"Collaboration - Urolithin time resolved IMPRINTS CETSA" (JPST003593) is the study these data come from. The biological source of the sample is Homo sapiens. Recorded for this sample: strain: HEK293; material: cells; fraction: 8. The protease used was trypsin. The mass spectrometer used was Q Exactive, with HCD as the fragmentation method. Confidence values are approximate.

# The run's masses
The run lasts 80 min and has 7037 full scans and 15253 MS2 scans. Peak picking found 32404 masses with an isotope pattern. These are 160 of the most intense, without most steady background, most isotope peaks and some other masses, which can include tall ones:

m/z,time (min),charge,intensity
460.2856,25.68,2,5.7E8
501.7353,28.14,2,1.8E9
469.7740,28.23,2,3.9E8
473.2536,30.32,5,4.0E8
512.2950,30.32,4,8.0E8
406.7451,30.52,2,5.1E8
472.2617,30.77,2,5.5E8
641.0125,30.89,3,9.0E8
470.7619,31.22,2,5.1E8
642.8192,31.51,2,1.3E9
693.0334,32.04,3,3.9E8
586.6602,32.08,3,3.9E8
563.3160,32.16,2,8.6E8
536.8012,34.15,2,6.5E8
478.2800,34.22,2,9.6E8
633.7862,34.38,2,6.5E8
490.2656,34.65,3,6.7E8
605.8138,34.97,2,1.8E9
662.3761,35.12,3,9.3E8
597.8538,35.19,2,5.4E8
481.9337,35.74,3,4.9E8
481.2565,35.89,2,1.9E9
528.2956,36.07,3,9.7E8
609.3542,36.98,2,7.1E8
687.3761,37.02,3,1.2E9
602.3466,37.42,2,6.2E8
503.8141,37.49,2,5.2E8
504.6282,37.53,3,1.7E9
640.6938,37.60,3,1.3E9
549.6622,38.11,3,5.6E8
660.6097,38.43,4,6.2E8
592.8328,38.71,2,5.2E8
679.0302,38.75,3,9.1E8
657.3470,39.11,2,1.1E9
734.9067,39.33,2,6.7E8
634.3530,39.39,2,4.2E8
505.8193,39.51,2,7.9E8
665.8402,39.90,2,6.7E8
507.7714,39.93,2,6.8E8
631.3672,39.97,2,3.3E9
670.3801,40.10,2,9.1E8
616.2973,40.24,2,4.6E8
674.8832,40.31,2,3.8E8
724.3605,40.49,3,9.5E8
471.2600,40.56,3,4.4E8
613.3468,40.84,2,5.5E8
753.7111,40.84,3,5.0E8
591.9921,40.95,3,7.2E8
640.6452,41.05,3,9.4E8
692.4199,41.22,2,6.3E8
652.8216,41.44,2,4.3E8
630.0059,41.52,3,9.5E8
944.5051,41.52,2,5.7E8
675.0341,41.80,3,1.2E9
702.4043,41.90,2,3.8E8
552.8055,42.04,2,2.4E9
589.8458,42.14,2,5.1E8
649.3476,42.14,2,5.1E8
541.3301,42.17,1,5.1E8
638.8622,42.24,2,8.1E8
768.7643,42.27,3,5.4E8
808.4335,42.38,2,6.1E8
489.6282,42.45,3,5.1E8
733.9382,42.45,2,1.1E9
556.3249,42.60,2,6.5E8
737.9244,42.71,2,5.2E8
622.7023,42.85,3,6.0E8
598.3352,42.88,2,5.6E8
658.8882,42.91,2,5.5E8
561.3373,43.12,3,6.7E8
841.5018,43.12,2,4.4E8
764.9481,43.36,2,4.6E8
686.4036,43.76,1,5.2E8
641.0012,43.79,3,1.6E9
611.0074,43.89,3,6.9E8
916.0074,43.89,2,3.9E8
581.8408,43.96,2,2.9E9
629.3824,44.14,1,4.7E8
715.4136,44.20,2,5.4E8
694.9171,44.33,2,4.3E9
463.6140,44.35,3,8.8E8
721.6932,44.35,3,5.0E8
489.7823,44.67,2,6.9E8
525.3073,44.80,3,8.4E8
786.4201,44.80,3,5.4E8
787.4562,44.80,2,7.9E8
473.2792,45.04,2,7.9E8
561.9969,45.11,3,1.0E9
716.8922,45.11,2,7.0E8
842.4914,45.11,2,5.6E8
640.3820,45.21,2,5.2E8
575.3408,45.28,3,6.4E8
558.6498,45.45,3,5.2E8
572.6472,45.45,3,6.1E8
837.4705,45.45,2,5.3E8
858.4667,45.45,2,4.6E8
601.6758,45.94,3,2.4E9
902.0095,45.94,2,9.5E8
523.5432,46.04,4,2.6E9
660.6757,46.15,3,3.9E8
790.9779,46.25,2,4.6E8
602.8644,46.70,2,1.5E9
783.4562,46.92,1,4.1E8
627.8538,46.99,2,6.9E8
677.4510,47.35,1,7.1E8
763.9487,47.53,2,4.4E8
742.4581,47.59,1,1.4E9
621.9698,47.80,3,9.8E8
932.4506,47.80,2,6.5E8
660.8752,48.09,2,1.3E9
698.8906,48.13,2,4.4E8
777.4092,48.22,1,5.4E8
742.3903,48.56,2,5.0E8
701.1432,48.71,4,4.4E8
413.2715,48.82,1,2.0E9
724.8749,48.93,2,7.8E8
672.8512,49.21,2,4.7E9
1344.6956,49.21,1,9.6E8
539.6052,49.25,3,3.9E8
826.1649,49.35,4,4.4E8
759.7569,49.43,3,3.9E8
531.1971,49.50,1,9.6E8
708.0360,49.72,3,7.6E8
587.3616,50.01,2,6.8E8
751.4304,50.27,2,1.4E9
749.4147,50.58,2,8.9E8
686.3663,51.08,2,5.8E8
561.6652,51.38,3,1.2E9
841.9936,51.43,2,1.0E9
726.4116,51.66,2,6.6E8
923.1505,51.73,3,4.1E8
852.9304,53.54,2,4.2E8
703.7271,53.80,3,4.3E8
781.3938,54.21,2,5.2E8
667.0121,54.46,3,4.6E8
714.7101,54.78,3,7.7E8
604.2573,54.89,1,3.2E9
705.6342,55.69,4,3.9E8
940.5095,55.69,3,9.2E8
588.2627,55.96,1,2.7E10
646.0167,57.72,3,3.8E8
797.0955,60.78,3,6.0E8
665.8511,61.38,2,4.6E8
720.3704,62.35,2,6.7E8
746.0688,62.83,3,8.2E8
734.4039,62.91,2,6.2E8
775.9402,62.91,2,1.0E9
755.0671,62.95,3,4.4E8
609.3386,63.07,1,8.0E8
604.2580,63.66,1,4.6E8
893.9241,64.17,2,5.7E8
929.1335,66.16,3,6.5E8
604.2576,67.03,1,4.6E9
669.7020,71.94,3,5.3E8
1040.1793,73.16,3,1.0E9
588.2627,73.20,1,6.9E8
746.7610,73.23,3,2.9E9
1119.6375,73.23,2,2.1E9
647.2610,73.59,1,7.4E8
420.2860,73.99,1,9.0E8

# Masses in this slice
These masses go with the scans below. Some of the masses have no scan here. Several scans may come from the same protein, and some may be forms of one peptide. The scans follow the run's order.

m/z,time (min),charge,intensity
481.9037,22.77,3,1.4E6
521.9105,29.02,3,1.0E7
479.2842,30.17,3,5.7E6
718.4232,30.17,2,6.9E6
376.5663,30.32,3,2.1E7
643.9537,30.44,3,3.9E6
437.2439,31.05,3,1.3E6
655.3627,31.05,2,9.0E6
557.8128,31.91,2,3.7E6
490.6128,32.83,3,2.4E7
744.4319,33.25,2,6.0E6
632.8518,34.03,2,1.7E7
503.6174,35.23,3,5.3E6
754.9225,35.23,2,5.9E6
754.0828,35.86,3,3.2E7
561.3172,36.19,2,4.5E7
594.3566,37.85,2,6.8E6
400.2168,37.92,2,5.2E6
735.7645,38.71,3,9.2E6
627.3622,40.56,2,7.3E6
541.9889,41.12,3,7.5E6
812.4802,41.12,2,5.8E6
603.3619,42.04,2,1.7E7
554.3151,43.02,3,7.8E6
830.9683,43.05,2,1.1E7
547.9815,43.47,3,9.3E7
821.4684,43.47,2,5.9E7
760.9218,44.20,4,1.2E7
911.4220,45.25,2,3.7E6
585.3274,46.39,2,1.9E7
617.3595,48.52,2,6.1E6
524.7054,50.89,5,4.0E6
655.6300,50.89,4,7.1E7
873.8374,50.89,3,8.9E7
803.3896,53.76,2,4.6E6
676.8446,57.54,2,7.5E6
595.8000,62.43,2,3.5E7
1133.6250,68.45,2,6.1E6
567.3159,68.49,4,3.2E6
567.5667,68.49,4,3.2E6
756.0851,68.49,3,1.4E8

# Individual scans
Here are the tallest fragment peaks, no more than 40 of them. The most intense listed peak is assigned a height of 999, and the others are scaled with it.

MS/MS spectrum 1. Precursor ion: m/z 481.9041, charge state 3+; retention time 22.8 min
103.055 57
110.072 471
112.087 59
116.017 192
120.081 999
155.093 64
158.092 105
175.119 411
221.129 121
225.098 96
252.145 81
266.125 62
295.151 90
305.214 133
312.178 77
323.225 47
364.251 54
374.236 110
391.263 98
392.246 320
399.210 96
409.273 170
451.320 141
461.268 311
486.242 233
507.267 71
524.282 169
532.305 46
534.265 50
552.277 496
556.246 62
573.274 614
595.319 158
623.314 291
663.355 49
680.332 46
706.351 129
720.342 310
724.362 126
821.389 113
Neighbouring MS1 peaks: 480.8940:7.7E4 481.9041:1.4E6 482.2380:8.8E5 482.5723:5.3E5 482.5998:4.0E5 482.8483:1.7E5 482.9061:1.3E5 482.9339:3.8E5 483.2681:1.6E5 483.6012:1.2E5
Top hit: (tmtpro)-SC(cam)ATFSSSHR - very strong
Protein: Protein transport protein Sec31A (SEC31A, O94979)
Fragment ions: 110.07: imm(H) | 112.09: imm(R-NH3) | 120.08: imm(F) | 158.09: y1-NH3 | 175.12: y1 | 225.10: int SH | 295.15: y2-NH3 | 305.21: cleaved tag | 312.18: y2 | 364.25: a1 | 392.25: b1 | 399.21: y3 | 486.24: y4 | 524.28: a2 | 534.27: b2-H2O | 552.28: b2 | 556.25: y5-NH3 | 573.27: y5 | 595.32: a3 | 623.31: b3 | 706.35: b4-H2O | 720.34: y6 | 724.36: b4 | 821.39: y7

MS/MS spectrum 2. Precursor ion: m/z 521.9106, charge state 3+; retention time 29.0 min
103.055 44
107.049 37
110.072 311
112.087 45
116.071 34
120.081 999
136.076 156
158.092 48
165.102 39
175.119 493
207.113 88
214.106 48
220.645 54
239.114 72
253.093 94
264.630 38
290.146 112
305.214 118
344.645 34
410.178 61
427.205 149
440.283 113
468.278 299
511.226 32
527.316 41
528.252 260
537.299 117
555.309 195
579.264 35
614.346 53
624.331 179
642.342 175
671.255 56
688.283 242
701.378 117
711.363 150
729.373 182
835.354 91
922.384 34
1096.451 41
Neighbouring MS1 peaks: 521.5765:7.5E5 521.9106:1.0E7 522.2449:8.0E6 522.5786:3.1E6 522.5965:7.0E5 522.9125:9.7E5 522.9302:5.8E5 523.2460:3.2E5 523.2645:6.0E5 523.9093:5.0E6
Top hit: (tmtpro)-YSSSFC(cam)THDR - very strong
Protein: Thymidine kinase, cytosolic (TK1, P04183)
Fragment ions: 110.07: imm(H) | 112.09: imm(R-NH3) | 120.08: imm(F) | 136.08: imm(Y) | 158.09: y1-NH3 | 175.12: y1 | 214.11: y3^2 | 239.11: int TH | 253.09: int HD | 264.63: y4^2 | 290.15: y2 | 305.21: cleaved tag | 344.65: y5^2 | 410.18: y3-NH3 | 427.21: y3 | 440.28: a1 | 468.28: b1 | 511.23: y4-NH3 | 527.32: a2 | 528.25: y4 | 537.30: b2-H2O | 555.31: b2 | 614.35: a3 | 624.33: b3-H2O | 642.34: b3 | 671.26: y5-NH3 | 688.28: y5 | 701.38: a4 | 711.36: b4-H2O | 729.37: b4 | 835.35: y6 | 922.38: y7 | 1096.45: y9

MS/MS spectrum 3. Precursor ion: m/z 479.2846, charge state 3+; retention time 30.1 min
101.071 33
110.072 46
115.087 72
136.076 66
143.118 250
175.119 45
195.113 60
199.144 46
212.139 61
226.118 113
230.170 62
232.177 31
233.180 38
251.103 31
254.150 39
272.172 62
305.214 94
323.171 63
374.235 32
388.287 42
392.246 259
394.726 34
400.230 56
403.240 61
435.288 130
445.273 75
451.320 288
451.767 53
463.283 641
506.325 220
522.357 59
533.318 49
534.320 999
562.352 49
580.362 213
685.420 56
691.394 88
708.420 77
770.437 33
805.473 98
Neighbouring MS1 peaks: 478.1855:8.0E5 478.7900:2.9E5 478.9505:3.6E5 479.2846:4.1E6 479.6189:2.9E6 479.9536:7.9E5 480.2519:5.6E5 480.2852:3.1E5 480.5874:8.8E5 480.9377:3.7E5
Top hit: (tmtpro)-SAAPPQEK(tmtpro) - very strong
Protein: Isoform 5 of Calpastatin (CAST, P20810-5) (or a close relative)
Fragment ions: 101.07: imm(Q) | 195.11: int PP | 226.12: int PQ | 305.21: cleaved tag | 323.17: int PPQ | 392.25: b1 | 394.73: y4-NH3^2 | 403.24: y4^2 | 435.29: a2 | 445.27: b2-H2O | 451.32: y1 | 451.77: y5^2 | 463.28: b2 | 506.33: a3 | 534.32: b3 | 562.35: y2-H2O | 580.36: y2 | 691.39: y3-NH3 | 708.42: y3 | 805.47: y4

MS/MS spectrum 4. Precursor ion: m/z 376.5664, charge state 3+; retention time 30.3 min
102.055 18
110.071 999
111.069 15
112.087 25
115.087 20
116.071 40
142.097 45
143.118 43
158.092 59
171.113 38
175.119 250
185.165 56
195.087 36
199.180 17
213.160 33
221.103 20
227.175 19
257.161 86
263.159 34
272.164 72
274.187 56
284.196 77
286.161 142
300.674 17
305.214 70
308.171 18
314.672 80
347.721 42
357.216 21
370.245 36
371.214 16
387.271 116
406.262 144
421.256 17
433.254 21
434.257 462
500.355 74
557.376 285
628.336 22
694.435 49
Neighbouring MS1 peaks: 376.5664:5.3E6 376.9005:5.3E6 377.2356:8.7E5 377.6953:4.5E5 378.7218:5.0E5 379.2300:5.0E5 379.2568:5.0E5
Top hit: (tmtpro)-EHGLLVR - very strong
Protein: HBS1-like protein (HBS1L, Q9Y450)
Fragment ions: 102.06: imm(E) | 110.07: imm(H) | 112.09: imm(R-NH3) | 143.12: int GL-CO | 158.09: y1-NH3 | 171.11: int GL | 175.12: y1 | 185.17: int LV-CO | 195.09: int HG | 199.18: int LL-CO | 213.16: int LV | 227.18: int LL | 257.16: y2-NH3 | 274.19: y2 | 284.20: int GLL | 286.16: b2^2 | 305.21: cleaved tag | 308.17: int HGL | 314.67: b3^2 | 347.72: y6^2 | 370.25: y3-NH3 | 371.21: b4^2 | 387.27: y3 | 406.26: a1 | 421.26: int HGLL | 434.26: b1 | 500.36: y4 | 557.38: y5 | 628.34: b3 | 694.44: y6

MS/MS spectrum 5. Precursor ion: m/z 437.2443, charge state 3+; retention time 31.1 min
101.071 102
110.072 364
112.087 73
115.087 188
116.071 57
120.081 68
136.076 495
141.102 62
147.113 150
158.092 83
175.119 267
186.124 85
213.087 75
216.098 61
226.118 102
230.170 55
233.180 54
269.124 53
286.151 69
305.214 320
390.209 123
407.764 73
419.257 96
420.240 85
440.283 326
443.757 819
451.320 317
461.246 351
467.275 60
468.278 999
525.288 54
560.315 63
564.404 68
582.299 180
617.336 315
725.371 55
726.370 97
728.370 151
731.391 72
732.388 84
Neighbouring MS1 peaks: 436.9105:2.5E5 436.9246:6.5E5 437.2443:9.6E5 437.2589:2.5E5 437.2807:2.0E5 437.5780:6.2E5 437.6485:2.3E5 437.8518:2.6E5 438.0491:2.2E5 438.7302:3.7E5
Top hit: (tmtpro)-YPQGVASQR - very strong
Protein: Insulin-like growth factor 2 mRNA-binding protein 2 (IGF2BP2, Q9Y6M1)
Fragment ions: 101.07: imm(Q) | 112.09: imm(R-NH3) | 136.08: imm(Y) | 158.09: y1-NH3 | 175.12: y1 | 216.10: int SQ | 226.12: int PQ | 286.15: y2-NH3 | 305.21: cleaved tag | 390.21: y3 | 440.28: a1 | 461.25: y4 | 468.28: b1 | 560.32: y5 | 617.34: y6 | 728.37: y7-NH3

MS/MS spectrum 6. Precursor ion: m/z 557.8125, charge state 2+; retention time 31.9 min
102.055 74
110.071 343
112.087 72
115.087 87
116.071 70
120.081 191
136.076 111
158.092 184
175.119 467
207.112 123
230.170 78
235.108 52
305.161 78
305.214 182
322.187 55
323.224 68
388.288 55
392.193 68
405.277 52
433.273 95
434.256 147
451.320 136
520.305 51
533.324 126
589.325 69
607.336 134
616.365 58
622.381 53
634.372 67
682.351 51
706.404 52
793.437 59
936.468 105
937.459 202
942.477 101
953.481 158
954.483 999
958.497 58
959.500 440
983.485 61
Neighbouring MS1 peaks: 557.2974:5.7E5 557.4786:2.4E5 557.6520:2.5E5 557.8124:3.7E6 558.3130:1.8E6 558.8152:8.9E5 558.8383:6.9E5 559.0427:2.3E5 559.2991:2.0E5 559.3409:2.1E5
Top hit: (tmtpro)-QSSVSFR - very strong
Protein: Keratin, type II cytoskeletal 5 (KRT5, P13647) (or a close relative), a common contaminant
Fragment ions: 112.09: imm(R-NH3) | 120.08: imm(F) | 158.09: y1-NH3 | 175.12: y1 | 305.16: y2-NH3 | 305.21: cleaved tag | 322.19: y2 | 392.19: y3-NH3 | 405.28: a1 | 433.27: b1 | 520.31: b2 | 589.33: b3-H2O | 607.34: b3 | 682.35: y6 | 706.40: b4 | 793.44: b5

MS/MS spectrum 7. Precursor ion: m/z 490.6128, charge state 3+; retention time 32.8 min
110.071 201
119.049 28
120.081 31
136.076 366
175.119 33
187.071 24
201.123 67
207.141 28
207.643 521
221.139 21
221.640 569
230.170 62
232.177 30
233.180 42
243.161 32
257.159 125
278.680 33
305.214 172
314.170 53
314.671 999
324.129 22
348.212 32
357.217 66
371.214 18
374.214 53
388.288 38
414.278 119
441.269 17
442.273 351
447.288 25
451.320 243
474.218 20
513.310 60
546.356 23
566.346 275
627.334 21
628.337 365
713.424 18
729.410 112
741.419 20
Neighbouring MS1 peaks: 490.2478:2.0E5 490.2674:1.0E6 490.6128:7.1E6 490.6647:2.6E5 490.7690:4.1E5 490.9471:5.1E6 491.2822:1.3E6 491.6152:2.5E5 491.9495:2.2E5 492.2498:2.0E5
Top hit: (tmtpro)-HADIYDK(tmtpro) - very strong
Protein: 14 kDa phosphohistidine phosphatase (PHPT1, Q9NRX4)
Fragment ions: 110.07: imm(H) | 136.08: imm(Y) | 187.07: int AD | 221.64: b1^2 | 257.16: b2^2 | 305.21: cleaved tag | 314.67: b3^2 | 371.21: b4^2 | 414.28: a1 | 442.27: b1 | 451.32: y1 | 513.31: b2 | 566.35: y2 | 628.34: b3 | 713.42: a4 | 729.41: y3 | 741.42: b4

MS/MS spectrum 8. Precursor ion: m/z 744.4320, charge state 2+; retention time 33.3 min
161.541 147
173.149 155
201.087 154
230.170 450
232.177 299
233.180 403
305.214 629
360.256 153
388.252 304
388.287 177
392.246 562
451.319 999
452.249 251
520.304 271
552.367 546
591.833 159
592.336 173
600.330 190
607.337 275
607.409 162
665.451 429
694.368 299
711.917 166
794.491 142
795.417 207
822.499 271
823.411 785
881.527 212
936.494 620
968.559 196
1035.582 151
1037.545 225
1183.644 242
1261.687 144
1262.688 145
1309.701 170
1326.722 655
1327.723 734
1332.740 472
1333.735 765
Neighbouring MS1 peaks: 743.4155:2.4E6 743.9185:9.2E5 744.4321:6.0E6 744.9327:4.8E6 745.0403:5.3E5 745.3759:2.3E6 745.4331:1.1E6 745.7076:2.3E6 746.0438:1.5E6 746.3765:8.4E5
Top hit: (tmtpro)-SQSSELTK(tmtpro) - very strong
Protein: HBS1-like protein (HBS1L, Q9Y450)
Fragment ions: 305.21: cleaved tag | 392.25: b1 | 451.32: y1 | 520.30: b2 | 552.37: y2 | 607.34: b3 | 665.45: y3 | 694.37: b4 | 794.49: y4 | 795.42: a5 | 823.41: b5 | 881.53: y5 | 936.49: b6 | 968.56: y6 | 1037.55: b7

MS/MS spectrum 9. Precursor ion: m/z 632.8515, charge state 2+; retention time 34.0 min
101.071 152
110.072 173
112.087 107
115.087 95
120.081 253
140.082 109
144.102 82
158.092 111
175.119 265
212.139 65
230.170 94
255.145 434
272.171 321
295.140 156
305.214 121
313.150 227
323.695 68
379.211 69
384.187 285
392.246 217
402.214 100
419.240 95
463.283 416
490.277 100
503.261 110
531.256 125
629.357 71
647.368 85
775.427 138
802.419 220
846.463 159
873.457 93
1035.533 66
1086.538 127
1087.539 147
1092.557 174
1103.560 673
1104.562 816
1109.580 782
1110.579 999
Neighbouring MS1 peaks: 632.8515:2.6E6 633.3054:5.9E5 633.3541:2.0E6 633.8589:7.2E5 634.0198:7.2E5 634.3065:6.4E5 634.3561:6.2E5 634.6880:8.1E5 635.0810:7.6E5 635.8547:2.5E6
Top hit: (tmtpro)-SAPSQAFPR - very strong
Protein: Tubulin-specific chaperone D (TBCD, Q9BTW9)
Fragment ions: 101.07: imm(Q) | 112.09: imm(R-NH3) | 120.08: imm(F) | 158.09: y1-NH3 | 175.12: y1 | 255.15: y2-NH3 | 272.17: y2 | 295.14: int PSQ-H2O | 305.21: cleaved tag | 313.15: int PSQ | 384.19: int APSQ | 392.25: b1 | 402.21: y3-NH3 | 419.24: y3 | 463.28: b2 | 490.28: y4 | 531.26: int PSQAF | 629.36: b4-H2O | 647.37: b4 | 775.43: b5 | 802.42: y7 | 846.46: b6 | 873.46: y8

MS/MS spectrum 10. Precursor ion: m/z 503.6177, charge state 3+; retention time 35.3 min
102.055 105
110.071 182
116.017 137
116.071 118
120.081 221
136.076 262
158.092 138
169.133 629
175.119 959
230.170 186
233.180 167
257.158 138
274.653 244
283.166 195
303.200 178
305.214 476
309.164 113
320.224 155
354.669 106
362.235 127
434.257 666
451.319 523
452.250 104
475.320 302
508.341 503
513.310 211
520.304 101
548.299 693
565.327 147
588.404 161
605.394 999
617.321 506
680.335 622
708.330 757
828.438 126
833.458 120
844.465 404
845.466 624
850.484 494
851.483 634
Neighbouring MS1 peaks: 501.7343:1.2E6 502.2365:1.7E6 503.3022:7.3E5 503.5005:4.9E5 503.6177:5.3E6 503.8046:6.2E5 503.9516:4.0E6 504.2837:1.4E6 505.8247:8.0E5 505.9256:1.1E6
Top hit: (tmtpro)-ENC(cam)PVPGK(tmtpro) - very strong
Protein: Thymidine kinase, cytosolic (TK1, P04183)
Fragment ions: 102.06: imm(E) | 303.20: y3^2 | 305.21: cleaved tag | 434.26: b1 | 451.32: y1 | 508.34: y2 | 520.30: a2 | 548.30: b2 | 605.39: y3 | 680.34: a3 | 708.33: b3

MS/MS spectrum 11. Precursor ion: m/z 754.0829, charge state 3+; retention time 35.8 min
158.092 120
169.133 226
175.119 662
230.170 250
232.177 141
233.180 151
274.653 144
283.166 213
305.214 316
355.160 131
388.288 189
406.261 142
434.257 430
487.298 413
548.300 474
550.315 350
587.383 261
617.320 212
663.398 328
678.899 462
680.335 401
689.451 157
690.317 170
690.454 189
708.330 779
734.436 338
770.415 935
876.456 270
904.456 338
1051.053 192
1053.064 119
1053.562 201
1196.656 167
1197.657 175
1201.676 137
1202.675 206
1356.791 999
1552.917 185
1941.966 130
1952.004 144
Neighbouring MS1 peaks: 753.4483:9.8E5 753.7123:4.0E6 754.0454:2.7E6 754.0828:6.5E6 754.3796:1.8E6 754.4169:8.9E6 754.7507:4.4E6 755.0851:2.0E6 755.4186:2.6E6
Against scan 10, this peptide measures about 751.40 Da heavier. Recurring here: that scan's b1, b2 and b3. Shifted by that mass, divided by the ion's charge: scan 10's y3 to 1356.79 (y11 here), y3^2 to 678.90 (y11^2 here).
Top hit: (tmtpro)-ENC(cam)PVPGK(tmtpro)PGEAVAAR - strong
Protein: Thymidine kinase, cytosolic (TK1, P04183)
Fragment ions: 158.09: y1-NH3 | 175.12: y1 | 305.21: cleaved tag | 355.16: int PGEA | 406.26: a1 | 434.26: b1 | 487.30: y5 | 548.30: b2 | 587.38: int PGK(tmtpro) | 678.90: y11^2 | 680.34: a3 | 690.32: b3-H2O | 708.33: b3 | 770.42: y8 | 876.46: a5 | 904.46: b5 | 1356.79: y11 | 1552.92: y13

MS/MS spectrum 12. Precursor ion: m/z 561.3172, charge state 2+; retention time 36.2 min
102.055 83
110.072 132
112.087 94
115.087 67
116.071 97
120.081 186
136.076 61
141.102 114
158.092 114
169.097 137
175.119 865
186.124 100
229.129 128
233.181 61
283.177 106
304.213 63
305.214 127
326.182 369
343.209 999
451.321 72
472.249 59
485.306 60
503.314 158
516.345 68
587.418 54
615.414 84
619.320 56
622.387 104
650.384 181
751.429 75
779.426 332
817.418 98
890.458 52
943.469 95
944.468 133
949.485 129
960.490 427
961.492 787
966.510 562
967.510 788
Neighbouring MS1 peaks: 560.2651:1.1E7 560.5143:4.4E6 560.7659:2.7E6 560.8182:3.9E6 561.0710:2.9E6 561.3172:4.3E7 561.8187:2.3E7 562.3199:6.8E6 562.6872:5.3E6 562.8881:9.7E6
Top hit: (tmtpro)-PTFEPAR - strong
Protein: Spliceosome-associated protein CWC15 homolog (CWC15, Q9P013)
Fragment ions: 102.06: imm(E) | 112.09: imm(R-NH3) | 120.08: imm(F) | 141.10: int PA-CO | 158.09: y1-NH3 | 169.10: int PA | 175.12: y1 | 229.13: y2-NH3 | 305.21: cleaved tag | 326.18: y3-NH3 | 343.21: y3 | 472.25: y4 | 485.31: b2-H2O | 503.31: b2 | 619.32: y5 | 622.39: a3 | 650.38: b3 | 751.43: a4 | 779.43: b4

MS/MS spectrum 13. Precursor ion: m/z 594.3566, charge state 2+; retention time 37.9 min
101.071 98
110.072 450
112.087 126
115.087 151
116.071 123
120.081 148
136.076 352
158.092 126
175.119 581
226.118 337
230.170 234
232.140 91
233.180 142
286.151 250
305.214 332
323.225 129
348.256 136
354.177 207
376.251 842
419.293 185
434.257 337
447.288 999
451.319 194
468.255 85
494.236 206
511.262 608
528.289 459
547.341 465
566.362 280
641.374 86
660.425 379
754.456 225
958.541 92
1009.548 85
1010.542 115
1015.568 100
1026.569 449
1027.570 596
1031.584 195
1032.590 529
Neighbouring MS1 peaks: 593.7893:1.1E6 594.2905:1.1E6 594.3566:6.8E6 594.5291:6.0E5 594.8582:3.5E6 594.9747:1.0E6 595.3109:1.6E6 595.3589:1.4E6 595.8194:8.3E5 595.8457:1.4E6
Top hit: (tmtpro)-ELIPQQR - strong
Protein: Ribosomal biogenesis factor (RBIS, Q8N0T1)
Fragment ions: 101.07: imm(Q) | 112.09: imm(R-NH3) | 158.09: y1-NH3 | 175.12: y1 | 286.15: y2-NH3 | 305.21: cleaved tag | 354.18: int PQQ | 434.26: b1 | 511.26: y4-NH3 | 528.29: y4 | 547.34: b2 | 641.37: y5 | 660.43: b3 | 754.46: y6

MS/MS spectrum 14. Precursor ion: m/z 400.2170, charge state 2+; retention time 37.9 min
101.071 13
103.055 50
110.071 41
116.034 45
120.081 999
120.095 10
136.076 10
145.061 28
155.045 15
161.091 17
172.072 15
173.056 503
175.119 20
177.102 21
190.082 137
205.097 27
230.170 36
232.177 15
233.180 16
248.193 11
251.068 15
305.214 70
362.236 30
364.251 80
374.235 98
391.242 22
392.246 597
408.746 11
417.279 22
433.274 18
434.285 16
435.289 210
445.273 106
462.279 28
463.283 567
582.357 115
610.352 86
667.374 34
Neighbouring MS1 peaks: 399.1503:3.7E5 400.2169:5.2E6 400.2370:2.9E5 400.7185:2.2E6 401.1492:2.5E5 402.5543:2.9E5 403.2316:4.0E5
Top hit: no confident match

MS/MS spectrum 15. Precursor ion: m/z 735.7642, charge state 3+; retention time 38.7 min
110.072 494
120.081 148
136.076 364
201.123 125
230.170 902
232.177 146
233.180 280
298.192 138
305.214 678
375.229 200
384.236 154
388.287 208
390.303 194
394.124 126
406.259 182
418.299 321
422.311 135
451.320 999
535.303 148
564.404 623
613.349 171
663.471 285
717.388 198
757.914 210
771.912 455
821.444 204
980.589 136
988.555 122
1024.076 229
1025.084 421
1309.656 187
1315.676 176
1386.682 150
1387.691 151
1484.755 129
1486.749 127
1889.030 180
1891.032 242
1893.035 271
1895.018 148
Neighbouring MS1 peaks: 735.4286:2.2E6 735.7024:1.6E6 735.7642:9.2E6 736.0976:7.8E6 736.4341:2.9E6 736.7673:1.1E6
Top hit: (tmtpro)-TEK(tmtpro)EESTEVLK(tmtpro) - very strong
Protein: Isoform 5 of Calpastatin (CAST, P20810-5) (or a close relative)
Fragment ions: 305.21: cleaved tag | 406.26: b1 | 451.32: y1 | 535.30: b2 | 564.40: y2 | 613.35: b5^2 | 663.47: y3 | 771.91: b8^2 | 821.44: b9^2 | 980.59: y6

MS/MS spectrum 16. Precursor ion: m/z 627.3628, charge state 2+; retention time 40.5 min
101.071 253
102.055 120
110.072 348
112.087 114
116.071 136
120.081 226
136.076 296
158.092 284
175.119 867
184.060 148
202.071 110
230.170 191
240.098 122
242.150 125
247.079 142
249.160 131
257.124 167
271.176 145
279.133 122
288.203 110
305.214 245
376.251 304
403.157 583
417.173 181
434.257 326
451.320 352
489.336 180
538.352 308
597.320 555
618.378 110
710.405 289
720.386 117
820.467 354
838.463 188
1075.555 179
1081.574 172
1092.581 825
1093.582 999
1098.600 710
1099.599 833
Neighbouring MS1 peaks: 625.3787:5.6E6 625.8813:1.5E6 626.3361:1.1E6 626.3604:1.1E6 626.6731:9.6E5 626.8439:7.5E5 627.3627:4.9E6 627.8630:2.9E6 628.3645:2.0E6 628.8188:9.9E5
Top hit: (tmtpro)-EYLQQLR - weak; or (tmtpro)-EYIQQLR - weak; or (tmtpro)-EYVAAQLR - very weak
Protein: StAR-related lipid transfer protein 9 (STARD9, Q9P2P6) (or a close relative)
Fragment ions under the best match: 101.07: imm(Q) | 102.06: imm(E) | 112.09: imm(R-NH3) | 136.08: imm(Y) | 158.09: y1-NH3 | 175.12: y1 | 271.18: y2-NH3 | 288.20: y2 | 305.21: cleaved tag | 434.26: b1 | 597.32: b2 | 710.41: b3 | 820.47: y6 | 838.46: b4

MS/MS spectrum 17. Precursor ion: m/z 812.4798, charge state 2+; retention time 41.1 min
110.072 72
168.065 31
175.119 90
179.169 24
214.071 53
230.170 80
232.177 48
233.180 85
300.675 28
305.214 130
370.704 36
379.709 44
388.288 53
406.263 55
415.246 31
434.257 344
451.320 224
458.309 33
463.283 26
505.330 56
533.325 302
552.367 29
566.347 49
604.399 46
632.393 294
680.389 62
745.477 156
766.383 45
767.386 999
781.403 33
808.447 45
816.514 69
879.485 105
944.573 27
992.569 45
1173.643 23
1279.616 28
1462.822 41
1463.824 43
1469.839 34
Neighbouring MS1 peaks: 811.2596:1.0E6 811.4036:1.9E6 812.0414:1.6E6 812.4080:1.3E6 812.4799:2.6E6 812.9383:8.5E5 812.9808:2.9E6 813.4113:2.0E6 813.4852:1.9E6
Top hit: (tmtpro)-EVVIAQNDK(tmtpro) - very strong
Protein: Protein transport protein Sec31A (SEC31A, O94979)
Fragment ions: 305.21: cleaved tag | 406.26: a1 | 434.26: b1 | 451.32: y1 | 505.33: a2 | 533.33: b2 | 566.35: y2 | 604.40: a3 | 632.39: b3 | 680.39: y3 | 745.48: b4 | 808.45: y4 | 816.51: b5 | 879.49: y5 | 944.57: b6 | 992.57: y6 | 1173.64: b8

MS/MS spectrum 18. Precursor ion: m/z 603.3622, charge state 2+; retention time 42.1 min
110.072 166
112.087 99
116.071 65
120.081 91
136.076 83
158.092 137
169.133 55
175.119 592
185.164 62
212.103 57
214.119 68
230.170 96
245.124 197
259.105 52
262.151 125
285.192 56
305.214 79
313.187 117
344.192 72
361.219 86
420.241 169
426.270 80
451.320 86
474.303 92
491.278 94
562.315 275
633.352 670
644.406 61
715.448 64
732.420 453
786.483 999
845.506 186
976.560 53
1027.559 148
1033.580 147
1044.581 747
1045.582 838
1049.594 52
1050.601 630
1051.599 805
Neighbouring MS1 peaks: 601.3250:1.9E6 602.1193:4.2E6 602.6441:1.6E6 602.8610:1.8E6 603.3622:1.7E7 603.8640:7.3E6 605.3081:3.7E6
Top hit: (tmtpro)-DAAAVLVSR - very strong
Protein: Tubulin-specific chaperone D (TBCD, Q9BTW9)
Fragment ions: 112.09: imm(R-NH3) | 158.09: y1-NH3 | 175.12: y1 | 214.12: int AAA | 245.12: y2-NH3 | 262.15: y2 | 305.21: cleaved tag | 313.19: int AAAV | 344.19: y3-NH3 | 361.22: y3 | 420.24: b1 | 474.30: y4 | 491.28: b2 | 562.32: b3 | 633.35: b4 | 644.41: y6 | 715.45: y7 | 732.42: b5 | 786.48: y8 | 845.51: b6

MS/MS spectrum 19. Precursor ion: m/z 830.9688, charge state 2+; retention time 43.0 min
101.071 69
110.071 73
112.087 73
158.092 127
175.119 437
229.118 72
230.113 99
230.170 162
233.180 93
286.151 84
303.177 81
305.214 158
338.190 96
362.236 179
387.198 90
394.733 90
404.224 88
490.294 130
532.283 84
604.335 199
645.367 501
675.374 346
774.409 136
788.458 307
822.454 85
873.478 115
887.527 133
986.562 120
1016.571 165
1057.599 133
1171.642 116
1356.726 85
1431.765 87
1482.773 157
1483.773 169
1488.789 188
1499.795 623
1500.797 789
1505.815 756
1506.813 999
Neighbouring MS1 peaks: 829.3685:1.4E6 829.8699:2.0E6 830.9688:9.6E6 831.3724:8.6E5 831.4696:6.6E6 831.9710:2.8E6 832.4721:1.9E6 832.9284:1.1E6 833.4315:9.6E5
Top hit: (tmtpro)-GQNALVELQTQR - very strong
Protein: HBS1-like protein (HBS1L, Q9Y450)
Fragment ions: 101.07: imm(Q) | 112.09: imm(R-NH3) | 158.09: y1-NH3 | 175.12: y1 | 229.12: int VE | 230.11: int QT | 286.15: y2-NH3 | 303.18: y2 | 305.21: cleaved tag | 362.24: b1 | 387.20: y3-NH3 | 404.22: y3 | 490.29: b2 | 532.28: y4 | 604.34: b3 | 645.37: y5 | 675.37: b4 | 774.41: y6 | 788.46: b5 | 822.45: precursor-NH3^2 | 873.48: y7 | 887.53: b6 | 986.56: y8 | 1016.57: b7 | 1057.60: y9 | 1171.64: y10

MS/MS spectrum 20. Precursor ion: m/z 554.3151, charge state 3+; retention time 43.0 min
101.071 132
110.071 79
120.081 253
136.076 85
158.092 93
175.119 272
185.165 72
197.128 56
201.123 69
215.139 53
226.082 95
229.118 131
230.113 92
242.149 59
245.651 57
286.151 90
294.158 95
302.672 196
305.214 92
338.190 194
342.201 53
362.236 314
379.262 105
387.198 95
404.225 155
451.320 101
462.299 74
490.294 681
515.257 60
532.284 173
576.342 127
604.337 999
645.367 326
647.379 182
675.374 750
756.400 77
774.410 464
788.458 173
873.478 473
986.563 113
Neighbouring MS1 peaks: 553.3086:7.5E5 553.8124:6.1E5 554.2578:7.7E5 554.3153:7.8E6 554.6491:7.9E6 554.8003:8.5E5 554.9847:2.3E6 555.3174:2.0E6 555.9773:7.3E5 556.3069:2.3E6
The same neutral mass as scan 19, at another charge and at about the same time. Recurring here: that scan's b5, y1, y3, y4, y5, y6, y7 and y8.
Top hit: (tmtpro)-GQNALVELQTQR - very strong
Protein: HBS1-like protein (HBS1L, Q9Y450)
Fragment ions: 101.07: imm(Q) | 158.09: y1-NH3 | 175.12: y1 | 201.12: int VE-CO | 229.12: int VE | 230.11: int QT | 242.15: int LQ | 286.15: y2-NH3 | 305.21: cleaved tag | 342.20: int LVE | 362.24: b1 | 387.20: y3-NH3 | 404.23: y3 | 462.30: a2 | 490.29: b2 | 515.26: y4-NH3 | 532.28: y4 | 576.34: a3 | 604.34: b3 | 645.37: y5 | 647.38: a4 | 675.37: b4 | 756.40: y6-H2O | 774.41: y6 | 788.46: b5 | 873.48: y7 | 986.56: y8

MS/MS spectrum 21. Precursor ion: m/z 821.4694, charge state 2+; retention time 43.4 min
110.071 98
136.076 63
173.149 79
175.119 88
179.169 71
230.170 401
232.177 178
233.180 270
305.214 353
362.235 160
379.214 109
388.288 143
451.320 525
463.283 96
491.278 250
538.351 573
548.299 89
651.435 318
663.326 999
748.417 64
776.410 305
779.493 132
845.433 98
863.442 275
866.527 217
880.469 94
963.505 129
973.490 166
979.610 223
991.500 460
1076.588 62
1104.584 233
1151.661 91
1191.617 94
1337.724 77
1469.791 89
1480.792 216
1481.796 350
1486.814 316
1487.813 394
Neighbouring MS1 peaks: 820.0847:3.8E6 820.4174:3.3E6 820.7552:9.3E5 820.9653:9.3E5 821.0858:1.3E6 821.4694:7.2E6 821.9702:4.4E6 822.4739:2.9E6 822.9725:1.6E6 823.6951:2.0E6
Top hit: (tmtpro)-GEGDLSQLSK(tmtpro) - very strong
Protein: Spliceosome-associated protein CWC15 homolog (CWC15, Q9P013)
Fragment ions: 305.21: cleaved tag | 362.24: b1 | 451.32: y1 | 463.28: a2 | 491.28: b2 | 538.35: y2 | 548.30: b3 | 651.44: y3 | 663.33: b4 | 748.42: a5 | 776.41: b5 | 779.49: y4 | 845.43: b6-H2O | 863.44: b6 | 866.53: y5 | 963.51: a7 | 973.49: b7-H2O | 979.61: y6 | 991.50: b7 | 1076.59: a8 | 1104.58: b8 | 1151.66: y8 | 1191.62: b9

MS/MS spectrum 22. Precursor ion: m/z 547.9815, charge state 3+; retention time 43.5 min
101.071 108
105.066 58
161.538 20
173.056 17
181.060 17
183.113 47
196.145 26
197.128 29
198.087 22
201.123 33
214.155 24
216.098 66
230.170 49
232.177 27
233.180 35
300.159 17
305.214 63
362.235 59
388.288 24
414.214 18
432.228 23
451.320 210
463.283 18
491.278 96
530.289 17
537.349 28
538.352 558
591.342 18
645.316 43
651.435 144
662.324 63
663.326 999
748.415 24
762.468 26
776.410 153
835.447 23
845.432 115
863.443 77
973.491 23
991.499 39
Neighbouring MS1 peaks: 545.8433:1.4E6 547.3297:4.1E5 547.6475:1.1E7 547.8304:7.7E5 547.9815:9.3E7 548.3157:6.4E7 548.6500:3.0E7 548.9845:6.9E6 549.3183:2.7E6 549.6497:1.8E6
The same neutral mass as scan 21, in a different charge state and at about the same time. Shared peaks include that scan's b2, b4, b5, b6, b7, y1, y2 and y3.
Top hit: (tmtpro)-GEGDLSQLSK(tmtpro) - very strong
Protein: Spliceosome-associated protein CWC15 homolog (CWC15, Q9P013)
Fragment ions: 101.07: imm(Q) | 173.06: int GD | 183.11: int LS-H2O | 198.09: int SQ-H2O | 201.12: int LS | 216.10: int SQ | 305.21: cleaved tag | 362.24: b1 | 451.32: y1 | 463.28: a2 | 491.28: b2 | 530.29: b3-H2O | 538.35: y2 | 645.32: b4-H2O | 651.44: y3 | 663.33: b4 | 748.42: a5 | 762.47: y4-NH3 | 776.41: b5 | 835.45: a6 | 845.43: b6-H2O | 863.44: b6 | 973.49: b7-H2O | 991.50: b7

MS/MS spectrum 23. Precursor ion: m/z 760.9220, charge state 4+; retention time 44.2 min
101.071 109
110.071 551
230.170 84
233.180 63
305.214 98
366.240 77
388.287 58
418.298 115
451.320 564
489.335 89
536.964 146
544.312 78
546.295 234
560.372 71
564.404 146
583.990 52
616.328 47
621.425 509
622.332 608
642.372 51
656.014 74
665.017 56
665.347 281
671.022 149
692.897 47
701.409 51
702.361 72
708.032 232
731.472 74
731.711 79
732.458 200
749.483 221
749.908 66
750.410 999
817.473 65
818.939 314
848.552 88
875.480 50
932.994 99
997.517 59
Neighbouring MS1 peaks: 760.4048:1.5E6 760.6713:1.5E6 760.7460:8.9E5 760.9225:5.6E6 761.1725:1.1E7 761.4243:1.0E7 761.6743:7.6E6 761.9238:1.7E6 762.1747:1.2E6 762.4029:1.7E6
Top hit: (tmtpro)-LAAQENRPVTDHLDEQAVQGLK(tmtpro) - very strong
Protein: Tubulin-specific chaperone D (TBCD, Q9BTW9)
Fragment ions: 101.07: imm(Q) | 110.07: imm(H) | 305.21: cleaved tag | 418.30: b1 | 451.32: y1 | 489.34: b2 | 544.31: b7^2 | 546.30: b12^3 | 560.37: b3 | 564.40: y2 | 583.99: b13^3 | 621.43: y3 | 622.33: b14^3 | 642.37: b9^2 | 665.35: b15^3 | 692.90: b10^2 | 708.03: b16^3 | 731.47: y4-H2O | 731.71: b17^3 | 732.46: y4-NH3 | 749.48: y4 | 750.41: b11^2 | 817.47: b5 | 818.94: b12^2 | 848.55: y5 | 875.48: b13^2 | 932.99: b14^2 | 997.52: b15^2

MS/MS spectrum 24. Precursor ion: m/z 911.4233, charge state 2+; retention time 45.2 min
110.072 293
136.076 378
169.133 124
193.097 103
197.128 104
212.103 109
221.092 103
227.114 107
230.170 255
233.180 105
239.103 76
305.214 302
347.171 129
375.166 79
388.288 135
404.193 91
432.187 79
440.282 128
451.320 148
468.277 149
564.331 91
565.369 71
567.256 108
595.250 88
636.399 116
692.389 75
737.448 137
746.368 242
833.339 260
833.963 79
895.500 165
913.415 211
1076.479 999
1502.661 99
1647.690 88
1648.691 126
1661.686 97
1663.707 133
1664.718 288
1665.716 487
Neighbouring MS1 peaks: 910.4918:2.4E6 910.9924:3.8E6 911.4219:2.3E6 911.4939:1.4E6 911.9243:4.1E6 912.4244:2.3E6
Top hit: (tmtpro)-YYDSRPGGYGYGY - weak
Protein: RNA-binding protein 3 (RBM3, P98179), if the peptide is right
Fragment ions: 136.08: imm(Y) | 212.10: int PGG | 221.09: y2-H2O | 239.10: y2 | 305.21: cleaved tag | 375.17: int PGGY | 432.19: int PGGYG | 440.28: a1 | 468.28: b1 | 595.25: int PGGYGY | 746.37: b3 | 833.34: y8 | 1076.48: y10

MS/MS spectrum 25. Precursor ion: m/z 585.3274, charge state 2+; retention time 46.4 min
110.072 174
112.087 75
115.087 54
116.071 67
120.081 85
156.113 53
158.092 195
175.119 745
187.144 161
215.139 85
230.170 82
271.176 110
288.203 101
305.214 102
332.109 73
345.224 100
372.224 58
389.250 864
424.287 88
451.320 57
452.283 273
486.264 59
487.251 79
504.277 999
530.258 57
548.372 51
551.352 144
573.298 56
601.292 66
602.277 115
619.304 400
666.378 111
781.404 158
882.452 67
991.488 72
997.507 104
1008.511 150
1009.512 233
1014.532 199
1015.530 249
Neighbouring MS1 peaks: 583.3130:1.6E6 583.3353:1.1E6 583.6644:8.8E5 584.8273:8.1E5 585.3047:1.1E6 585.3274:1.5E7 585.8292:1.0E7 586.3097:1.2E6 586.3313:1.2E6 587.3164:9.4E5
Top hit: (tmtpro)-FVN(deam)DTLR - very strong
Protein: Spliceosome-associated protein CWC15 homolog (CWC15, Q9P013)
Fragment ions: 112.09: imm(R-NH3) | 120.08: imm(F) | 158.09: y1-NH3 | 175.12: y1 | 187.14: int TL-CO | 215.14: int TL | 271.18: y2-NH3 | 288.20: y2 | 305.21: cleaved tag | 332.11: int N(deam)DT | 372.22: y3-NH3 | 389.25: y3 | 424.29: a1 | 452.28: b1 | 486.26: y4-H2O | 487.25: y4-NH3 | 504.28: y4 | 551.35: b2 | 601.29: y5-H2O | 602.28: y5-NH3 | 619.30: y5 | 666.38: b3 | 781.40: b4 | 882.45: b5

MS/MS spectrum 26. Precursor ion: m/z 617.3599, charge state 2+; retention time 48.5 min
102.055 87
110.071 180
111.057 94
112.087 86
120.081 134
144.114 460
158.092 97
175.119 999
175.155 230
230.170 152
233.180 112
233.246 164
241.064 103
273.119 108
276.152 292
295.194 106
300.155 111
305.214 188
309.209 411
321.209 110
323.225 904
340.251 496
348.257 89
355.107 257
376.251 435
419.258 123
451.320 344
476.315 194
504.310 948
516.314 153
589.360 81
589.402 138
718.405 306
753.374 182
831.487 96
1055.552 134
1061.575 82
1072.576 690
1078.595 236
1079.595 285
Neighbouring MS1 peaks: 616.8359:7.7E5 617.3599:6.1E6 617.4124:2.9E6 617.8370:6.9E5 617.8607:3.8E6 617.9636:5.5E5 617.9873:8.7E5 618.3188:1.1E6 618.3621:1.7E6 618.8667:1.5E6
Top hit: (tmtpro)-NLGELIDR - very strong
Protein: Vacuolar protein sorting-associated protein 53 homolog (VPS53, Q5VIR6)
Fragment ions: 102.06: imm(E) | 112.09: imm(R-NH3) | 158.09: y1-NH3 | 175.12: y1 | 273.12: y2-NH3 | 305.21: cleaved tag | 419.26: b1 | 516.31: y4 | 589.36: b3 | 718.41: b4 | 831.49: b5

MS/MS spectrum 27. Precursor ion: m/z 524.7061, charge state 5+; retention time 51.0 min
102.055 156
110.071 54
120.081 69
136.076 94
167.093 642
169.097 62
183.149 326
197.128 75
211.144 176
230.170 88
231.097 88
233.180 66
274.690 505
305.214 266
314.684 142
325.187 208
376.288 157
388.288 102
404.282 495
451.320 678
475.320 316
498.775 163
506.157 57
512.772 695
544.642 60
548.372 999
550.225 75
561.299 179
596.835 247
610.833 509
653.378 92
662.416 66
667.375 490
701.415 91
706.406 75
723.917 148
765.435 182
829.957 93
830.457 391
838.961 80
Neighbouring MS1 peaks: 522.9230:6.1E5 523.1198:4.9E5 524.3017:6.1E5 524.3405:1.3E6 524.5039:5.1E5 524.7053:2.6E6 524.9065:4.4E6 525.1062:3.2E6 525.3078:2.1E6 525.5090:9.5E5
Top hit: (tmtpro)-VAPEEH(cam)PVLLTEAPLNPK(tmtpro) - strong
Protein: Actin, cytoplasmic 2 (ACTG1, P63261) (or a close relative)
Fragment ions: 102.06: imm(E) | 110.07: imm(H) | 169.10: int AP | 183.15: int PL-CO | 197.13: int PV | 211.14: int PL | 231.10: int TE | 274.69: y2^2 | 305.21: cleaved tag | 325.19: int PLN | 376.29: a1 | 404.28: b1 | 451.32: y1 | 475.32: b2 | 512.77: b6^2 | 548.37: y2 | 550.23: int PEEH(cam) | 561.30: b7^2 | 610.83: b8^2 | 662.42: y3 | 667.38: b9^2 | 701.42: b4 | 723.92: b10^2 | 765.44: b11-H2O^2 | 829.96: b12-H2O^2 | 830.46: b5 | 838.96: b12^2

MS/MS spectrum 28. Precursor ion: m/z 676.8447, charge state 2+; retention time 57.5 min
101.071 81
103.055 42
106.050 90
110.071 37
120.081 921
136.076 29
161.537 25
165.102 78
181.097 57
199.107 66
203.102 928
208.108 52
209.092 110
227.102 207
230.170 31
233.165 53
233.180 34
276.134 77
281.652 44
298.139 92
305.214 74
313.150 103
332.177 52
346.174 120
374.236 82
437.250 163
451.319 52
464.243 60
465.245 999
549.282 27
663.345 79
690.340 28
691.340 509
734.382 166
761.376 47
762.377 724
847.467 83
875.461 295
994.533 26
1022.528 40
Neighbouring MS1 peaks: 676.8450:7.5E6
Top hit: (tmtpro)-C(cam)PEALFQPS - moderate; or (tmtpro)-C(cam)PEAIFQPS - very weak
These differ only by I and L, which have the same mass.
Protein: Actin, cytoplasmic 2 (ACTG1, P63261) (or a close relative)
Fragment ions under the best match: 101.07: imm(Q) | 106.05: y1 | 120.08: imm(F) | 199.11: int PE-CO | 203.10: y2 | 209.09: int PE-H2O | 227.10: int PE | 276.13: int FQ | 298.14: int PEA | 305.21: cleaved tag | 313.15: y3-H2O | 437.25: a1 | 465.25: b1 | 663.35: a3 | 691.34: b3 | 734.38: a4 | 762.38: b4 | 847.47: a5 | 875.46: b5 | 994.53: a6 | 1022.53: b6

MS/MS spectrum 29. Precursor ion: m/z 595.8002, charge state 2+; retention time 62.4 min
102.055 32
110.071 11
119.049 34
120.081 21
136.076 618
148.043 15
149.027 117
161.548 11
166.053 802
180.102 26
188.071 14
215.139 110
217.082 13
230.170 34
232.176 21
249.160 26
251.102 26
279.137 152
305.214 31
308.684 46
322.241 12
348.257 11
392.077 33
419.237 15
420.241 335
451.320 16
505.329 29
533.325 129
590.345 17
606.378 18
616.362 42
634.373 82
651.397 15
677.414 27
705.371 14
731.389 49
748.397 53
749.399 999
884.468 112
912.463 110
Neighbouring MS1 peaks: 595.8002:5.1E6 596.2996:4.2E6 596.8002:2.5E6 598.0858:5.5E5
Top hit: (tmtpro)-DLTDYLM(ox) - very strong
Protein: Actin, cytoplasmic 2 (ACTG1, P63261) (or a close relative)
Fragment ions: 102.06: y1-CH4SO | 136.08: imm(Y) | 148.04: y1-H2O | 166.05: y1 | 215.14: y2-CH4SO | 217.08: int TD | 279.14: y2 | 305.21: cleaved tag | 420.24: b1 | 505.33: a2 | 533.33: b2 | 606.38: a3 | 616.36: b3-H2O | 634.37: b3 | 731.39: b4-H2O | 749.40: b4 | 884.47: a5 | 912.46: b5

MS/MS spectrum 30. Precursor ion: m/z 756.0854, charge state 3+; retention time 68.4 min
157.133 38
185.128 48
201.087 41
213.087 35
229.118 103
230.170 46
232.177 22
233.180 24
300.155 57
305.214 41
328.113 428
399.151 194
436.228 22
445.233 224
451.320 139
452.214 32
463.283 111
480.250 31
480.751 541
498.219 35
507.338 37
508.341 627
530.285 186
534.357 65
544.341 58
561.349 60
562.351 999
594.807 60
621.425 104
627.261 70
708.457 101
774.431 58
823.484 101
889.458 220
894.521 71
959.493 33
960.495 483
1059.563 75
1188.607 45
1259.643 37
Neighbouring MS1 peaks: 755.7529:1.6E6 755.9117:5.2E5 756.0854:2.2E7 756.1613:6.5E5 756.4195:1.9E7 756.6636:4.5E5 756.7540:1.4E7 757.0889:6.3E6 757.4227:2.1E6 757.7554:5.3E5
Top hit: (tmtpro)-GTVPDDAVEALADSLGK(tmtpro) - very strong
Protein: Isoform 5 of Calpastatin (CAST, P20810-5) (or a close relative)
Fragment ions: 157.13: int AL-CO | 185.13: int AL | 201.09: int EA | 213.09: int PD | 229.12: int VE | 300.16: int AVE | 305.21: cleaved tag | 328.11: int PDD | 399.15: int PDDA | 451.32: y1 | 463.28: b2 | 498.22: int PDDAV | 508.34: y2 | 534.36: a3 | 544.34: b3-H2O | 562.35: b3 | 621.43: y3 | 627.26: int PDDAVE | 708.46: y4 | 774.43: b5 | 823.48: y5 | 889.46: b6 | 894.52: y6 | 960.50: b7 | 1059.56: b8 | 1188.61: b9 | 1259.64: b10

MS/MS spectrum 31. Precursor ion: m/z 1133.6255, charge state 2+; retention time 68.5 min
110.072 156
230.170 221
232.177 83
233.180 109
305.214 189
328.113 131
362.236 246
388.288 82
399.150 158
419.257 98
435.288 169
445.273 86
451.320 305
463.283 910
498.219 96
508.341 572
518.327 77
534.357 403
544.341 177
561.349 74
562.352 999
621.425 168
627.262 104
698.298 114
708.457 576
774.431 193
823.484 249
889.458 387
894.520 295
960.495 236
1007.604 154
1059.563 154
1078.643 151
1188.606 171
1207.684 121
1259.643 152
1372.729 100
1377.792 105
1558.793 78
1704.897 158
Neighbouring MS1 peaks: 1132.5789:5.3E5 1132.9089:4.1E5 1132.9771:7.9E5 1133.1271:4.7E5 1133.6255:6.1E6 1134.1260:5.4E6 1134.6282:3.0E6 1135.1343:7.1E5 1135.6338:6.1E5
Same neutral mass as scan 30, in a different charge state and at about the same time. Recurring here: that scan's b9, b10, y1, y2, y3, y4, y5 and y6.
Top hit: (tmtpro)-GTVPDDAVEALADSLGK(tmtpro) - very strong
Protein: Isoform 5 of Calpastatin (CAST, P20810-5) (or a close relative)
Fragment ions: 305.21: cleaved tag | 328.11: int PDD | 362.24: b1 | 399.15: int PDDA | 435.29: a2 | 445.27: b2-H2O | 451.32: y1 | 463.28: b2 | 498.22: int PDDAV | 508.34: y2 | 534.36: a3 | 544.34: b3-H2O | 562.35: b3 | 621.43: y3 | 627.26: int PDDAVE | 708.46: y4 | 774.43: b5 | 823.48: y5 | 889.46: b6 | 894.52: y6 | 960.50: b7 | 1007.60: y7 | 1059.56: b8 | 1078.64: y8 | 1188.61: b9 | 1207.68: y9 | 1259.64: b10 | 1372.73: b11 | 1377.79: y11 | 1558.79: b13 | 1704.90: y14

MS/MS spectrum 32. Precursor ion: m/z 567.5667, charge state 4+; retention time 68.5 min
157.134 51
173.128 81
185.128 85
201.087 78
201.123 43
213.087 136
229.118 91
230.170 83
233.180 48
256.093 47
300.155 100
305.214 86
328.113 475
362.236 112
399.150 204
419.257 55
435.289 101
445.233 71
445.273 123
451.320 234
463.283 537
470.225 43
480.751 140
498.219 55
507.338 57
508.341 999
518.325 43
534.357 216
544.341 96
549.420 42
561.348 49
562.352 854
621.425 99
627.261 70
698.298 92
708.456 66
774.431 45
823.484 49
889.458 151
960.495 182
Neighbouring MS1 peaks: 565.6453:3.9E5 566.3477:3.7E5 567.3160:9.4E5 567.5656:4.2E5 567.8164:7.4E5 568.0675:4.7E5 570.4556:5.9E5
Top hit: (tmtpro)-GTVPDDAVEALADSLGK(tmtpro) with an M+1 precursor - very strong
Protein: Isoform 5 of Calpastatin (CAST, P20810-5) (or a close relative)
Fragment ions: 157.13: int AL-CO | 173.13: int TV-CO | 185.13: int AL | 201.09: int EA | 201.12: int TV | 213.09: int PD | 229.12: int VE | 300.16: int AVE | 305.21: cleaved tag | 328.11: int PDD | 362.24: b1 | 399.15: int PDDA | 435.29: a2 | 445.27: b2-H2O | 451.32: y1 | 463.28: b2 | 498.22: int PDDAV | 508.34: y2 | 534.36: a3 | 544.34: b3-H2O | 562.35: b3 | 621.43: y3 | 627.26: int PDDAVE | 708.46: y4 | 774.43: b5 | 823.48: y5 | 889.46: b6 | 960.50: b7

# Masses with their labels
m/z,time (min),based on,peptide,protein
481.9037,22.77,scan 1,(tmtpro)-SC(cam)ATFSSSHR,SEC31A
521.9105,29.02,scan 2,(tmtpro)-YSSSFC(cam)THDR,TK1
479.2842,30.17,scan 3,(tmtpro)-SAAPPQEK(tmtpro),CAST (or a close relative)
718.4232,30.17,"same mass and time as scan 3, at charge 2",(tmtpro)-SAAPPQEK(tmtpro),CAST (or a close relative)
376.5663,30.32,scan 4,(tmtpro)-EHGLLVR,HBS1L
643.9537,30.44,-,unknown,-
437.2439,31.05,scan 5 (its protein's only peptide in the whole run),(tmtpro)-YPQGVASQR,IGF2BP2 (rests on one peptide)
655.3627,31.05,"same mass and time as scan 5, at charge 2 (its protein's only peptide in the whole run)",(tmtpro)-YPQGVASQR,IGF2BP2 (rests on one peptide)
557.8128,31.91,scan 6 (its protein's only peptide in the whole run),(tmtpro)-QSSVSFR,"KRT5 (or a close relative), a contaminant (rests on one peptide)"
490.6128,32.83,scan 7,(tmtpro)-HADIYDK(tmtpro),PHPT1
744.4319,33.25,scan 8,(tmtpro)-SQSSELTK(tmtpro),HBS1L
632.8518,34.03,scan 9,(tmtpro)-SAPSQAFPR,TBCD
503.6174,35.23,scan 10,(tmtpro)-ENC(cam)PVPGK(tmtpro),TK1
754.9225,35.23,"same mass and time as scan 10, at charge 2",(tmtpro)-ENC(cam)PVPGK(tmtpro),TK1
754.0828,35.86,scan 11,(tmtpro)-ENC(cam)PVPGK(tmtpro)PGEAVAAR,TK1
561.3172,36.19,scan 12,(tmtpro)-PTFEPAR,CWC15
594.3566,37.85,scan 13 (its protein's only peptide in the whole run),(tmtpro)-ELIPQQR,RBIS (rests on one peptide)
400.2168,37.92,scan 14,unknown,-
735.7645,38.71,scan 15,(tmtpro)-TEK(tmtpro)EESTEVLK(tmtpro),CAST (or a close relative)
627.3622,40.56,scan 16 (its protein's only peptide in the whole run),(tmtpro)-EYLQQLR (I or L uncertain),STARD9 (or a close relative) (rests on one peptide)
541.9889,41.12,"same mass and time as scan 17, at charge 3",(tmtpro)-EVVIAQNDK(tmtpro),SEC31A
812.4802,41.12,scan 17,(tmtpro)-EVVIAQNDK(tmtpro),SEC31A
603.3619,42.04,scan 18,(tmtpro)-DAAAVLVSR,TBCD
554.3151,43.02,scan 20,(tmtpro)-GQNALVELQTQR,HBS1L
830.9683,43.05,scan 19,(tmtpro)-GQNALVELQTQR,HBS1L
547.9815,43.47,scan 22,(tmtpro)-GEGDLSQLSK(tmtpro),CWC15
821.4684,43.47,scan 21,(tmtpro)-GEGDLSQLSK(tmtpro),CWC15
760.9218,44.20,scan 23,(tmtpro)-LAAQENRPVTDHLDEQAVQGLK(tmtpro),TBCD
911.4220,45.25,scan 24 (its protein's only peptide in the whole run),(tmtpro)-YYDSRPGGYGYGY (only a guess),"RBM3, if the peptide is right (rests on one peptide)"
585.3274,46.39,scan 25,(tmtpro)-FVN(deam)DTLR,CWC15
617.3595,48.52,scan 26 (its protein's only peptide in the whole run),(tmtpro)-NLGELIDR,VPS53 (rests on one peptide)
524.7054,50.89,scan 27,(tmtpro)-VAPEEH(cam)PVLLTEAPLNPK(tmtpro),ACTG1 (or a close relative)
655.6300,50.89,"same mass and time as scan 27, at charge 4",(tmtpro)-VAPEEH(cam)PVLLTEAPLNPK(tmtpro),ACTG1 (or a close relative)
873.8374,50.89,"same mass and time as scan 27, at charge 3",(tmtpro)-VAPEEH(cam)PVLLTEAPLNPK(tmtpro),ACTG1 (or a close relative)
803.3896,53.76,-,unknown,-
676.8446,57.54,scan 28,(tmtpro)-C(cam)PEALFQPS (I or L uncertain),ACTG1 (or a close relative)
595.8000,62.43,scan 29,(tmtpro)-DLTDYLM(ox),ACTG1 (or a close relative)
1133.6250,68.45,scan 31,(tmtpro)-GTVPDDAVEALADSLGK(tmtpro),CAST (or a close relative)
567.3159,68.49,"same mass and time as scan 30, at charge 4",(tmtpro)-GTVPDDAVEALADSLGK(tmtpro),CAST (or a close relative)
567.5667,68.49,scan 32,(tmtpro)-GTVPDDAVEALADSLGK(tmtpro) with an M+1 precursor,CAST (or a close relative)
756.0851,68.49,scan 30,(tmtpro)-GTVPDDAVEALADSLGK(tmtpro),CAST (or a close relative)

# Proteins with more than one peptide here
- Scans 1 and 17: 2 peptides of Protein transport protein Sec31A (SEC31A, O94979). These scans cover residues 59-68 and 112-120 of its 1220 residues.
- Scans 2, 10 and 11: 3 peptides of Thymidine kinase, cytosolic (TK1, P04183). These scans cover residues 61-70 and 204-219 of its 234 residues.
- Scans 3, 15, 30, 31 and 32: 3 peptides of Isoform 5 of Calpastatin (CAST, P20810-5). These scans cover residues 299-309, 318-325 and 475-491 of its 756 residues. Each could also come from a close relative.
- Scans 4, 8, 19 and 20: 3 peptides of HBS1-like protein (HBS1L, Q9Y450). These scans cover residues 388-394, 456-463 and 638-649 of its 684 residues.
- Scans 9, 18 and 23: 3 peptides of Tubulin-specific chaperone D (TBCD, Q9BTW9). These scans cover residues 205-213, 635-656 and 960-968 of its 1192 residues.
- Scans 12, 21, 22 and 25: 3 peptides of Spliceosome-associated protein CWC15 homolog (CWC15, Q9P013). These scans cover residues 7-13, 19-28 and 210-216 of its 229 residues.
- Scans 27, 28 and 29: 3 peptides of Actin, cytoplasmic 2 (ACTG1, P63261). These scans cover residues 96-113, 184-190 and 257-265 of its 375 residues. Each could also come from a close relative.